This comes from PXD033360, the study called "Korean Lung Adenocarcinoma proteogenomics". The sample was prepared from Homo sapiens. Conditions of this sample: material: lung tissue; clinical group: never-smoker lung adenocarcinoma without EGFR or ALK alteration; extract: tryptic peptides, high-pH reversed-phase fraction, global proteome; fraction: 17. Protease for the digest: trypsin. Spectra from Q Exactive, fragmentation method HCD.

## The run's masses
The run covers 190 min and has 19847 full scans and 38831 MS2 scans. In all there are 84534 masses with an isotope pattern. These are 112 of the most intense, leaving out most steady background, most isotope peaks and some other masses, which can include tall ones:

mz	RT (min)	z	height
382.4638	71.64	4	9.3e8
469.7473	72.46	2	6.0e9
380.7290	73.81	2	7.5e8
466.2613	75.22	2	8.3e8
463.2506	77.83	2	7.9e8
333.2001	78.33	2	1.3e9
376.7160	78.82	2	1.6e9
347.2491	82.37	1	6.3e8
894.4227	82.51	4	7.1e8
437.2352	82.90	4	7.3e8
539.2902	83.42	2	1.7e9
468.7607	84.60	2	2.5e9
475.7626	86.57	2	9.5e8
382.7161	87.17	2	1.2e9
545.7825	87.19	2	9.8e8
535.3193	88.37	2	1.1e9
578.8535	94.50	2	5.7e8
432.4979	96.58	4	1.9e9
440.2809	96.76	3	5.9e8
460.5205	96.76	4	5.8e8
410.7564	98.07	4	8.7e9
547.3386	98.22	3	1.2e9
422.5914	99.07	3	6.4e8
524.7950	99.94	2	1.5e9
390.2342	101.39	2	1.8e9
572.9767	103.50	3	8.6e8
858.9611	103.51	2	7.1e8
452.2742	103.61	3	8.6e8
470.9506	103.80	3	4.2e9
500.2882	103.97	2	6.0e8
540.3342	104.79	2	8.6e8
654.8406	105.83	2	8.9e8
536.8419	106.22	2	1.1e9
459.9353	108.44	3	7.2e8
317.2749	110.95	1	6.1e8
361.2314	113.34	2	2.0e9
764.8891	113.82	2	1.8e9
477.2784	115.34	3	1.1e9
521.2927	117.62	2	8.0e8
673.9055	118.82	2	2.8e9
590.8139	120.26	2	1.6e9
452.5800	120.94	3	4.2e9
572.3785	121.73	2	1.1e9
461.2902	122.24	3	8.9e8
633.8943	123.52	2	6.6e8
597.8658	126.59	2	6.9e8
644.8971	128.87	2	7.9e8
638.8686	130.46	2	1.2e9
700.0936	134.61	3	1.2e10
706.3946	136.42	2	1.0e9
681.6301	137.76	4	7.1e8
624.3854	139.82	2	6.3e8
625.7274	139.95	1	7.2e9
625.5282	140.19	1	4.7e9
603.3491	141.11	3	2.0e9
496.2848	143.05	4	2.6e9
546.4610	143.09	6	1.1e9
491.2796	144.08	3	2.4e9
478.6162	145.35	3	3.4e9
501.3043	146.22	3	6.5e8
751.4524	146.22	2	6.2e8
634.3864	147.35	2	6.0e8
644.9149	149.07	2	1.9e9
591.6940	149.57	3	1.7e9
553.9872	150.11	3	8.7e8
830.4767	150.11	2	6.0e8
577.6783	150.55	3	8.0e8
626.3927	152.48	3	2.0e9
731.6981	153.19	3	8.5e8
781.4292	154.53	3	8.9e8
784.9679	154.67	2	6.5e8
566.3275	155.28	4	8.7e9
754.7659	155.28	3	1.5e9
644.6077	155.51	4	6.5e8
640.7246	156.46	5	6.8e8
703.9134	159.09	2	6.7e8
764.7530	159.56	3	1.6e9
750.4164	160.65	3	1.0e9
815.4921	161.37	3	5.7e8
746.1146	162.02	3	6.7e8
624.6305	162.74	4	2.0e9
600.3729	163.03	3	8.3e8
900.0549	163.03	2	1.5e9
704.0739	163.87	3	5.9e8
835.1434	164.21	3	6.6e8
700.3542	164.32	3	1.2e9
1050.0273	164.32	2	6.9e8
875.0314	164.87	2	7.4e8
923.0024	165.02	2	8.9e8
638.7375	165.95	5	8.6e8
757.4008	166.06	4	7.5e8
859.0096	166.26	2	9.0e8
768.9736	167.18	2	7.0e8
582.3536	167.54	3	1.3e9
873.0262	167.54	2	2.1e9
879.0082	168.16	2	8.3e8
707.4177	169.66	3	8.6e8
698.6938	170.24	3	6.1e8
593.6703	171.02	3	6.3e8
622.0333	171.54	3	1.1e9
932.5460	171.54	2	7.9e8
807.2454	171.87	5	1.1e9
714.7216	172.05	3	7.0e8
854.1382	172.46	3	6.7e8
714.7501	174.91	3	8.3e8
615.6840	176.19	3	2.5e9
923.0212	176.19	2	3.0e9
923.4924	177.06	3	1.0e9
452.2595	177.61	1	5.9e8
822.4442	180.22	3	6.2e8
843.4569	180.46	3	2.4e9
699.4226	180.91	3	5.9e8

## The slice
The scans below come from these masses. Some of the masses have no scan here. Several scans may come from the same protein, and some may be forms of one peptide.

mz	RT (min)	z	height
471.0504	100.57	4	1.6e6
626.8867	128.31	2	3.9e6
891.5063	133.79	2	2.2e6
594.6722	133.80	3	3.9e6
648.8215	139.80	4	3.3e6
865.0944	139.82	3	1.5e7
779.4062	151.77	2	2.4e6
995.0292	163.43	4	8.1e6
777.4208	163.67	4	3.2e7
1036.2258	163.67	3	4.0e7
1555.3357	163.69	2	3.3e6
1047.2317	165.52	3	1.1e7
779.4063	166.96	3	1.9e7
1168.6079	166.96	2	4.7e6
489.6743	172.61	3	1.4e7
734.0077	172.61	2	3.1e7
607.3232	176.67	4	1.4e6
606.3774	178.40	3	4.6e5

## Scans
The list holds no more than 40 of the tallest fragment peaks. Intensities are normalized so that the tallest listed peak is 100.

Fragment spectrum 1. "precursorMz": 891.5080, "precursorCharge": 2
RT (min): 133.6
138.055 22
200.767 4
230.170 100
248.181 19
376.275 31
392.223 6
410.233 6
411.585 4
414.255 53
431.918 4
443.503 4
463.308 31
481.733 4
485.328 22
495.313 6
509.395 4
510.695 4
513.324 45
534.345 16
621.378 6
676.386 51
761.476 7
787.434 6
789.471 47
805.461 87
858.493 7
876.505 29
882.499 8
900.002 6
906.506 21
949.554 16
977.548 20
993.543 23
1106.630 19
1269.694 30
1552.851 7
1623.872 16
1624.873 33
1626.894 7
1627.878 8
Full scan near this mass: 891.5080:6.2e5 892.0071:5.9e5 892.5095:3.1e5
Assigned peaks:
230.170	intact tag
376.275	y1+
414.255	b2+
463.308	y2+
485.328	a3+
495.313	b3-H2O+
513.324	b3+
534.345	y3+
621.378	y4+
676.386	b4+
761.476	a5+
789.471	b5+
805.461	y6+
858.493	b6-H2O+
876.505	b6+
882.499	p-H2O++
906.506	y7+
949.554	a7+
977.548	b7+
993.543	y8+
1106.630	y9+
1269.694	y10+
Likeliest peptide: [+229.1629]-PSVYLSTPSSASK[+229.1629] (99%)

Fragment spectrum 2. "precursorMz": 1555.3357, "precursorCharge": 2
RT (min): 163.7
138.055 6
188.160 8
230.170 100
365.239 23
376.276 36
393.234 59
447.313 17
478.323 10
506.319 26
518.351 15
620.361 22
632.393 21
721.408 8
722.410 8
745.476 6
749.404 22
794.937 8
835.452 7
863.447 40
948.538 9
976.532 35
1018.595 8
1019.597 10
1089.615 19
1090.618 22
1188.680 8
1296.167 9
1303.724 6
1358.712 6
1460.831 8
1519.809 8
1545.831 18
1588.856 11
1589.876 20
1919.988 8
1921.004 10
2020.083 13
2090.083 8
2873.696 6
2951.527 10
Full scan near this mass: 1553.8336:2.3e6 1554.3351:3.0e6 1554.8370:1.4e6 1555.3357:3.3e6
Assigned peaks:
230.170	intact tag
365.239	a1+
376.276	y1+
393.234	b1+
447.313	y2+
478.323	a2+
506.319	b2+
518.351	y3+
620.361	b3+
632.393	y4+
721.408	y11-H2O++
745.476	y5+
749.404	b4+
794.937	y12++
835.452	a5+
863.447	b5+
948.538	a6+
976.532	b6+
1018.595	y7+
1019.597	y7+ isotope
1089.615	b7+
1090.618	b7+ isotope
1188.680	b8+
1919.988	y15+
1921.004	y15+ isotope
Likeliest peptide: [+229.1629]-YINENLIVN[+0.9840]TDELGRDC[+57.0215]LINAAK[+229.1629] selected as M+2 (85%)

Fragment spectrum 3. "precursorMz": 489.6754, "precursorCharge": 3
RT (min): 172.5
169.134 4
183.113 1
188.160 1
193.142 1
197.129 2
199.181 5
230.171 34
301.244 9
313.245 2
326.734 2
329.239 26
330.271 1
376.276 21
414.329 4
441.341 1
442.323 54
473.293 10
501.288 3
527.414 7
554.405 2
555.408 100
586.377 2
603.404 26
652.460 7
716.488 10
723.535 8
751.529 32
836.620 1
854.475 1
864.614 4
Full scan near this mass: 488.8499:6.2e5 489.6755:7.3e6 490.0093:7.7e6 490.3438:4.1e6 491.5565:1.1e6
Assigned peaks:
169.134	internal PV-CO
197.129	internal PV
230.171	intact tag
301.244	a1+
329.239	b1+
376.276	y1+
414.329	a2+
442.323	b2+
473.293	y2-NH3+
527.414	a3+
555.408	b3+
586.377	y3-NH3+
603.404	y3+
652.460	b4+
716.488	y4+
723.535	a5+
751.529	b5+
836.620	a6+
864.614	b6+
Likeliest peptide: [+229.1629]-VLLPVLLNK[+229.1629] (99%)

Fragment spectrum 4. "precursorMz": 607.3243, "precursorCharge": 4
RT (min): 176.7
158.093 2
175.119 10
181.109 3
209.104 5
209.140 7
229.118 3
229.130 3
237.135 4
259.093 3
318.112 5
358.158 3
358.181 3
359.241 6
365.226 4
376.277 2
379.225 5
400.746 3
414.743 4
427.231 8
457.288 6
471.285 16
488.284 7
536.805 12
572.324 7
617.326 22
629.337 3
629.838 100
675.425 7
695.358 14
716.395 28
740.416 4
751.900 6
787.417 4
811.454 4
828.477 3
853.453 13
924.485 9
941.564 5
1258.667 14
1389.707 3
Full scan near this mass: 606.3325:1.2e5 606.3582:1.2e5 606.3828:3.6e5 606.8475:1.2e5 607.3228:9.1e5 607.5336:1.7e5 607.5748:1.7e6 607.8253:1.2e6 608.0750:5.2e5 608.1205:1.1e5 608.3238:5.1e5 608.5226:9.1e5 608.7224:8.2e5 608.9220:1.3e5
Assigned peaks:
158.093	y1-NH3+
175.119	y1+
181.109	internal AH-CO
209.104	internal AH
209.140	internal HV-CO
229.118	internal VE
229.130	y2-NH3+
237.135	internal HV
259.093	internal EE
318.112	internal MAD
359.241	y3+
379.225	b4++
414.743	b5++
427.231	y7++
471.285	b6++
488.284	y4+
536.805	b7++
572.324	b8++
617.326	y5+
629.838	b9++
695.358	b10++
716.395	y6+
740.416	b4-NH3+
751.900	b11++
787.417	b12++
811.454	b5-NH3+
828.477	b5+
853.453	y7+
924.485	y8+
941.564	b6+
1258.667	b9+
1389.707	b10+
Likeliest peptide: [+229.1629]-RLEEALMADMLAHVEELAR (99%)

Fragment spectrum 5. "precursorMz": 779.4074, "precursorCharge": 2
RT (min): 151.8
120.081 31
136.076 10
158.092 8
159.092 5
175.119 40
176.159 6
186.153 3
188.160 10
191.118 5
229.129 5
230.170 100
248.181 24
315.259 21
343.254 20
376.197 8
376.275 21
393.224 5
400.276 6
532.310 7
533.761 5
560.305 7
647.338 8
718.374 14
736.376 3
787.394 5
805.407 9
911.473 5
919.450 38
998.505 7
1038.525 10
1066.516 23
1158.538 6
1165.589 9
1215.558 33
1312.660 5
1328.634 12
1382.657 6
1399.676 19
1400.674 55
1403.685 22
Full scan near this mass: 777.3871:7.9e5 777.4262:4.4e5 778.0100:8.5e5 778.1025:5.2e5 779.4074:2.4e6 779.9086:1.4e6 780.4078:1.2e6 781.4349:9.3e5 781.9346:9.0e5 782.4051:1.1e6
Assigned peaks:
120.081	F immonium
158.092	y1-NH3+
175.119	y1+
229.129	y2-NH3+
230.170	intact tag
315.259	a1+
343.254	b1+
376.197	y3-NH3+
393.224	y3+
400.276	b2+
532.310	a3+
560.305	b3+
647.338	b4+
718.374	b5+
736.376	y6-NH3+
787.394	b6-H2O+
805.407	b6+
911.473	y8+
919.450	b7+
998.505	y9+
1038.525	a8+
1066.516	b8+
1158.538	y10+
1165.589	b9+
1215.558	y11+
1312.660	b10+
Likeliest peptide: [+229.1629]-LGC[+57.0215]SASNFVFAR (99%)

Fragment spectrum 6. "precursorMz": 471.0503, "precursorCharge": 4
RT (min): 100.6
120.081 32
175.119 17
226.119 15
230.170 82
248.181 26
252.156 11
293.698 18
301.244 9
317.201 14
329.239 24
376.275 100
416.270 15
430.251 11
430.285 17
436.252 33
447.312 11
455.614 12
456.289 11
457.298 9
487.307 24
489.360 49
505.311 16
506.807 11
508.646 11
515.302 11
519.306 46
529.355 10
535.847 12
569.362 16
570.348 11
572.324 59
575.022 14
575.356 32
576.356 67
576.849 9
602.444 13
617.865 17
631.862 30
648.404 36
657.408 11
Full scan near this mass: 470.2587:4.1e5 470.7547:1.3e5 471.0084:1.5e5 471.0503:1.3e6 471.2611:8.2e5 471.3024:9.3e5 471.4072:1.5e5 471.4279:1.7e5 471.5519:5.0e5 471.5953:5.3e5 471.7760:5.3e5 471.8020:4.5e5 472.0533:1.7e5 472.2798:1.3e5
Assigned peaks:
226.119	internal PQ
230.170	intact tag
293.698	b3++
317.201	b1+
376.275	y1+
430.285	b2+
489.360	y2+
519.306	b7-NH3++
535.847	y7++
569.362	b3-NH3+
602.444	y3+
631.862	b9-NH3++
648.404	y9++
Likeliest peptide: [+229.1629]-SLRPQSRPQIIK[+229.1629] (99%)

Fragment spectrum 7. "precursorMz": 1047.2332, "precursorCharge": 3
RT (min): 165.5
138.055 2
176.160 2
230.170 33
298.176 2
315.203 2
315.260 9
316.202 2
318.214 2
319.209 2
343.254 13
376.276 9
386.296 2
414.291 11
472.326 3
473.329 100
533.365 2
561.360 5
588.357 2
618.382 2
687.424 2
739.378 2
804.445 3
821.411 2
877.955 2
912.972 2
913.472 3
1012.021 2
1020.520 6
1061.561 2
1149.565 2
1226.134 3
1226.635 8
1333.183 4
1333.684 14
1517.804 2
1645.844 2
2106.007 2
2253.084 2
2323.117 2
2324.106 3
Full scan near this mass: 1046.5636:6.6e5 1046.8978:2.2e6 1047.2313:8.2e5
Assigned peaks:
230.170	intact tag
298.176	internal PTV
315.260	a1+
343.254	b1+
376.276	y1+
386.296	a2+
414.291	b2+
473.329	y2+
533.365	a3+
561.360	b3+
588.357	y3+
618.382	b4+
687.424	y4+
739.378	b12++
804.445	b6+
912.972	b15++
913.472	b15++ isotope
1012.021	b17++
1020.520	b8+
1061.561	b18++
1149.565	b9+
1226.134	b21++
1226.635	b21++ isotope
1333.183	b23++
1333.684	b23++ isotope
Likeliest peptide: [+229.1629]-IAFGGETDEATRYIAPTVLTDVDPK[+229.1629] selected as M+2 (99%)

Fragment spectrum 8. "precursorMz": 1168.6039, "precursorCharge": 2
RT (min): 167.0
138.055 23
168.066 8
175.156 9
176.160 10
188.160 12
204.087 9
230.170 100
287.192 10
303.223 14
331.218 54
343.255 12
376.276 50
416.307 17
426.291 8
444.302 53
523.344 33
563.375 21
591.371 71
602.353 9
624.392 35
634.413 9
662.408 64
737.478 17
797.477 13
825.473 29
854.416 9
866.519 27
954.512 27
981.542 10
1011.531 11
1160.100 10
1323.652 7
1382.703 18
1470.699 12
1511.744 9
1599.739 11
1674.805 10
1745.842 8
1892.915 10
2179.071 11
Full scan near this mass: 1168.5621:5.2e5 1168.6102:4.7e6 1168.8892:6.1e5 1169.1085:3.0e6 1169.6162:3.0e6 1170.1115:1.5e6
Assigned peaks:
230.170	intact tag
303.223	a1+
331.218	b1+
376.276	y1+
416.307	a2+
426.291	b2-H2O+
444.302	b2+
523.344	y2+
563.375	a3+
591.371	b3+
624.392	y3+
634.413	a4+
662.408	b4+
737.478	y4+
797.477	a5+
825.473	b5+
866.519	y5+
954.512	b6+
981.542	y6+
1011.531	b7+
1160.100	p-NH3++
1382.703	y10+
1470.699	b11+
1511.744	y11+
1599.739	b12+
1674.805	y12+
1745.842	y13+
1892.915	y14+
Likeliest peptide: [+229.1629]-TLFAYEGTNEDELTFK[+229.1629] (99%)

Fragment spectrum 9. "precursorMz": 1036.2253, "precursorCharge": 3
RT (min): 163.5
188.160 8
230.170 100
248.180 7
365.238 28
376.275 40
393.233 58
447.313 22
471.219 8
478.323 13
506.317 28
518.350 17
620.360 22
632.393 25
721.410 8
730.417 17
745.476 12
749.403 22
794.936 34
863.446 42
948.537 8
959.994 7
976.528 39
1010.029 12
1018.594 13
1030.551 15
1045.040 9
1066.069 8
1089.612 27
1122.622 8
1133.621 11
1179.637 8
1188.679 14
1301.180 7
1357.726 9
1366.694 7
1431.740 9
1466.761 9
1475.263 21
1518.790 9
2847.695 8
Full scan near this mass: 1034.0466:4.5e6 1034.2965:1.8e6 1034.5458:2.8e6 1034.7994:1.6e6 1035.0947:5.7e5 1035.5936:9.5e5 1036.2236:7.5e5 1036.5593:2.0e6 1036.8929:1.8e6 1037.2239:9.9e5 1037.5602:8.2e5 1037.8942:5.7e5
Assigned peaks:
230.170	intact tag
365.238	a1+
376.275	y1+
393.233	b1+
447.313	y2+
471.219	internal INEN
478.323	a2+
506.317	b2+
518.350	y3+
620.360	b3+
632.393	y4+
721.410	y11-H2O++
730.417	y11++
745.476	y5+
749.403	b4+
794.936	y12++
863.446	b5+
948.537	a6+
959.994	y15++
976.528	b6+
1018.594	y7+
1030.551	p-NH3+++
1045.040	b16++
1066.069	y17++
1089.612	b7+
1122.622	y18++
1133.621	y8+
1179.637	y19++
1188.679	b8+
1301.180	y21++
1357.726	y22++
1518.790	b11+
Likeliest peptide: [+229.1629]-YINENLIVNTDELGRDC[+57.0215]LINAAK[+229.1629] (99%)

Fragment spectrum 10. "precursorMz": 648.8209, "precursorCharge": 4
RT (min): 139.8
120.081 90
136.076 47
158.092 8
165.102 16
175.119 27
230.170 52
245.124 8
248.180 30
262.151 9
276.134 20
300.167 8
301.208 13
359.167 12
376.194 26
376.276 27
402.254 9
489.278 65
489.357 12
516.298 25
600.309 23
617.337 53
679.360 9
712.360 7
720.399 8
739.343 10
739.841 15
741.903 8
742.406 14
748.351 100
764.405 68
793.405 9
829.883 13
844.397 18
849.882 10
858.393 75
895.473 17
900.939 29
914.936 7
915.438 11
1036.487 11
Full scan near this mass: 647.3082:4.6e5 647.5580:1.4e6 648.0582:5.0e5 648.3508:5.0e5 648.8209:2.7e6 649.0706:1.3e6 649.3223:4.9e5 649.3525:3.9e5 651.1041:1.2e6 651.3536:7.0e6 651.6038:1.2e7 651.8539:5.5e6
Assigned peaks:
120.081	F immonium
136.076	Y immonium
158.092	y1-NH3+
175.119	y1+
230.170	intact tag
245.124	y2-NH3+
262.151	y2+
276.134	internal FQ
300.167	y5-H2O++
301.208	b1+
359.167	y3-NH3+
376.194	y3+
402.254	b2+
489.278	y4+
516.298	b3+
600.309	y5-NH3+
617.337	y5+
679.360	b4+
739.343	b12-H2O++
739.841	b12-NH3++
748.351	b12++
764.405	y6+
793.405	b5+
829.883	b13++
849.882	b14-NH3++
858.393	b14++
914.936	b15++
915.438	b15++ isotope
1036.487	b8+
Likeliest peptide: [+229.1629]-ATNYNAGDRSTDYGIFQINSR (99%)

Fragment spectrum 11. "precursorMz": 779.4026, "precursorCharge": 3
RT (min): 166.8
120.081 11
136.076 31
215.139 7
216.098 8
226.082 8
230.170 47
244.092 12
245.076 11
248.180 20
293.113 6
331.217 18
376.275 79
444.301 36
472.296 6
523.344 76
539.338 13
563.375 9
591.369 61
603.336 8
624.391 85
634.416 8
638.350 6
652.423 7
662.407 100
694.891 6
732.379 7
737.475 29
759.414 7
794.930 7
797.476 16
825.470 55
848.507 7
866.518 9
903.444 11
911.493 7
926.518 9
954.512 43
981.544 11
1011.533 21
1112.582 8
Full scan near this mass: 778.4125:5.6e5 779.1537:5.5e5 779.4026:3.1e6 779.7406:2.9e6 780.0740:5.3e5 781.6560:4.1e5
Same neutral mass as scan 8, at another charge and at about the same time. Recurring here: that scan's b6+, b7+, y1+, y2+, y3+, y4+, y5+ and y6+.
Assigned peaks:
120.081	F immonium
136.076	Y immonium
215.139	internal LT
216.098	internal TN
226.082	internal NE-H2O
230.170	intact tag
244.092	internal NE
245.076	internal ED
293.113	internal YE
331.217	b1+
376.275	y1+
444.301	b2+
523.344	y2+
563.375	a3+
591.369	b3+
624.391	y3+
634.416	a4+
662.407	b4+
737.475	y4+
797.476	a5+
825.470	b5+
848.507	y5-H2O+
866.518	y5+
926.518	a6+
954.512	b6+
981.544	y6+
1011.533	b7+
1112.582	b8+
Likeliest peptide: [+229.1629]-TLFAYEGTNEDELTFK[+229.1629] (90%)

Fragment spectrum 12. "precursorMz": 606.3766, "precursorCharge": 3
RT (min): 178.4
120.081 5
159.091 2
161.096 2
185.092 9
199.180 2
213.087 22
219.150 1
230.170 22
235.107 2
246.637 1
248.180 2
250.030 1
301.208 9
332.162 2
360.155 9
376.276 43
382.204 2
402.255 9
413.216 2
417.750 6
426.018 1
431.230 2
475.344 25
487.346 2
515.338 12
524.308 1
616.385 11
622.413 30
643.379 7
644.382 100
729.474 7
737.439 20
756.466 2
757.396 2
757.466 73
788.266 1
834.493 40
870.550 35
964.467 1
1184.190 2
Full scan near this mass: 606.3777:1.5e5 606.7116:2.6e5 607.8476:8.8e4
Assigned peaks:
120.081	F immonium
185.092	internal PD-CO
213.087	internal PD
230.170	intact tag
301.208	b1+
360.155	internal PDF
376.276	y1+
402.255	b2+
417.750	y5++
475.344	y2+
487.346	a3+
515.338	b3+
616.385	a4+
622.413	y3+
643.379	y9-NH3++
644.382	b4+
729.474	a5+
737.439	y4+
757.466	b5+
834.493	y5+
870.550	b6+
Likeliest peptide: [+229.1629]-ATLEILIPDFVK[+229.1629] (99%)

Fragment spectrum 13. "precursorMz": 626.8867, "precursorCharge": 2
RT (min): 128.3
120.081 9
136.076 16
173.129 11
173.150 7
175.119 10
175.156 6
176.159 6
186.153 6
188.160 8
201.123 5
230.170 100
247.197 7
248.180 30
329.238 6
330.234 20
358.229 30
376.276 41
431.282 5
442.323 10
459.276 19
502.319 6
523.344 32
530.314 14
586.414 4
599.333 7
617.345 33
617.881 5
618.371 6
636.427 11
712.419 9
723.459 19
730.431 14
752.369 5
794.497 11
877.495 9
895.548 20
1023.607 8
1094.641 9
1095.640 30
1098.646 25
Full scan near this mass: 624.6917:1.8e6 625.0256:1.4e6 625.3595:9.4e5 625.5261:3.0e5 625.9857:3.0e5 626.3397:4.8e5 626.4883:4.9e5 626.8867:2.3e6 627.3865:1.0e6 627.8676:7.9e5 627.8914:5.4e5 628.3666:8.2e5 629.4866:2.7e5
Assigned peaks:
120.081	F immonium
173.129	internal SI-CO
201.123	internal SI
230.170	intact tag
330.234	a1+
358.229	b1+
376.276	y1+
431.282	a2+
459.276	b2+
502.319	a3+
523.344	y2+
530.314	b3+
599.333	b4-H2O+
617.345	b4+
617.881	p-H2O++
618.371	p-NH3++
636.427	y3+
712.419	b5-H2O+
723.459	y4+
730.431	b5+
794.497	y5+
877.495	b6+
895.548	y6+
Likeliest peptide: [+229.1629]-QTASIFK[+229.1629] (99%)

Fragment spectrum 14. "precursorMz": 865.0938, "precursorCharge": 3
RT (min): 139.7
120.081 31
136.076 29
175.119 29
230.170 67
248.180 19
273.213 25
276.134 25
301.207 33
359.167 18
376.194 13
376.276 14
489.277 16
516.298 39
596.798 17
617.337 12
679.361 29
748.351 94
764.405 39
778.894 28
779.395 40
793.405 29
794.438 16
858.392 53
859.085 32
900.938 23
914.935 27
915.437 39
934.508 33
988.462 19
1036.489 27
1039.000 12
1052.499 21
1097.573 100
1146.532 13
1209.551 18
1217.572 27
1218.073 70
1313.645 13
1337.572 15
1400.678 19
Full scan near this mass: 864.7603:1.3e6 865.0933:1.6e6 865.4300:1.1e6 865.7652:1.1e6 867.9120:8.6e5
Assigned peaks:
120.081	F immonium
136.076	Y immonium
175.119	y1+
230.170	intact tag
273.213	a1+
276.134	internal FQ
301.207	b1+
359.167	y3-NH3+
376.194	y3+
489.277	y4+
516.298	b3+
596.798	b9++
617.337	y5+
679.361	b4+
748.351	b12++
764.405	y6+
778.894	y13++
779.395	y13++ isotope
793.405	b5+
858.392	b14++
859.085	p-NH3+++
914.935	b15++
915.437	b15++ isotope
934.508	y8+
988.462	b16++
1036.489	b8+
1052.499	b17++
1097.573	y9+
1146.532	y20++
1313.645	y11+
1400.678	y12+
Likeliest peptide: [+229.1629]-ATNYNAGDRSTDYGIFQINSR selected as M+1 (99%)

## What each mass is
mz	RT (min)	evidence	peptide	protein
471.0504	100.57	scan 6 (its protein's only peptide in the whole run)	[+229.1629]-SLRPQSRPQIIK[+229.1629]	SEMA4A (rests on one peptide)
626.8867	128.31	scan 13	[+229.1629]-QTASIFK[+229.1629]	MBD3 (or a close relative)
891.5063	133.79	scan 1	[+229.1629]-PSVYLSTPSSASK[+229.1629]	CD2AP
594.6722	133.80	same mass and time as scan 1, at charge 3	[+229.1629]-PSVYLSTPSSASK[+229.1629]	CD2AP
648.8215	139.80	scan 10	[+229.1629]-ATNYNAGDRSTDYGIFQINSR	LYZ
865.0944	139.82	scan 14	[+229.1629]-ATNYNAGDRSTDYGIFQINSR selected as M+1	LYZ
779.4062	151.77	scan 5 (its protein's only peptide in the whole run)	[+229.1629]-LGC[+57.0215]SASNFVFAR	IGF1R (rests on one peptide)
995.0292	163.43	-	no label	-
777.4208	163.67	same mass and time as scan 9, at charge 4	[+229.1629]-YINENLIVNTDELGRDC[+57.0215]LINAAK[+229.1629]	TCP1
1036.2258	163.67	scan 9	[+229.1629]-YINENLIVNTDELGRDC[+57.0215]LINAAK[+229.1629]	TCP1
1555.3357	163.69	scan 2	[+229.1629]-YINENLIVN[+0.9840]TDELGRDC[+57.0215]LINAAK[+229.1629] selected as M+2	TCP1
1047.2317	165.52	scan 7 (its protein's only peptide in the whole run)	[+229.1629]-IAFGGETDEATRYIAPTVLTDVDPK[+229.1629] selected as M+2	ALDH3A2 (rests on one peptide)
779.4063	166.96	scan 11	[+229.1629]-TLFAYEGTNEDELTFK[+229.1629]	CD2AP
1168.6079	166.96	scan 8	[+229.1629]-TLFAYEGTNEDELTFK[+229.1629]	CD2AP
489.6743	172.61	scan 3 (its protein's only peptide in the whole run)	[+229.1629]-VLLPVLLNK[+229.1629]	STXBP3 (rests on one peptide)
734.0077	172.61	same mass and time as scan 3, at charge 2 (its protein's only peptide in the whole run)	[+229.1629]-VLLPVLLNK[+229.1629]	STXBP3 (rests on one peptide)
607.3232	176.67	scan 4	[+229.1629]-RLEEALMADMLAHVEELAR	MBD3
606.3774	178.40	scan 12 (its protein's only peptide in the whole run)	[+229.1629]-ATLEILIPDFVK[+229.1629]	DGCR8 (rests on one peptide)

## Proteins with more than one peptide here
- Scans 1, 8 and 11: 2 peptides of CD2-associated protein (CD2AP, Q9Y5K6). These scans cover residues 276-291 and 545-557 of its 639 residues.
- Scans 4 and 13: 2 peptides of Methyl-CpG-binding domain protein 3 (MBD3, O95983). These scans cover residues 103-109 and 238-256 of its 291 residues. 1 of the peptides could also come from a close relative.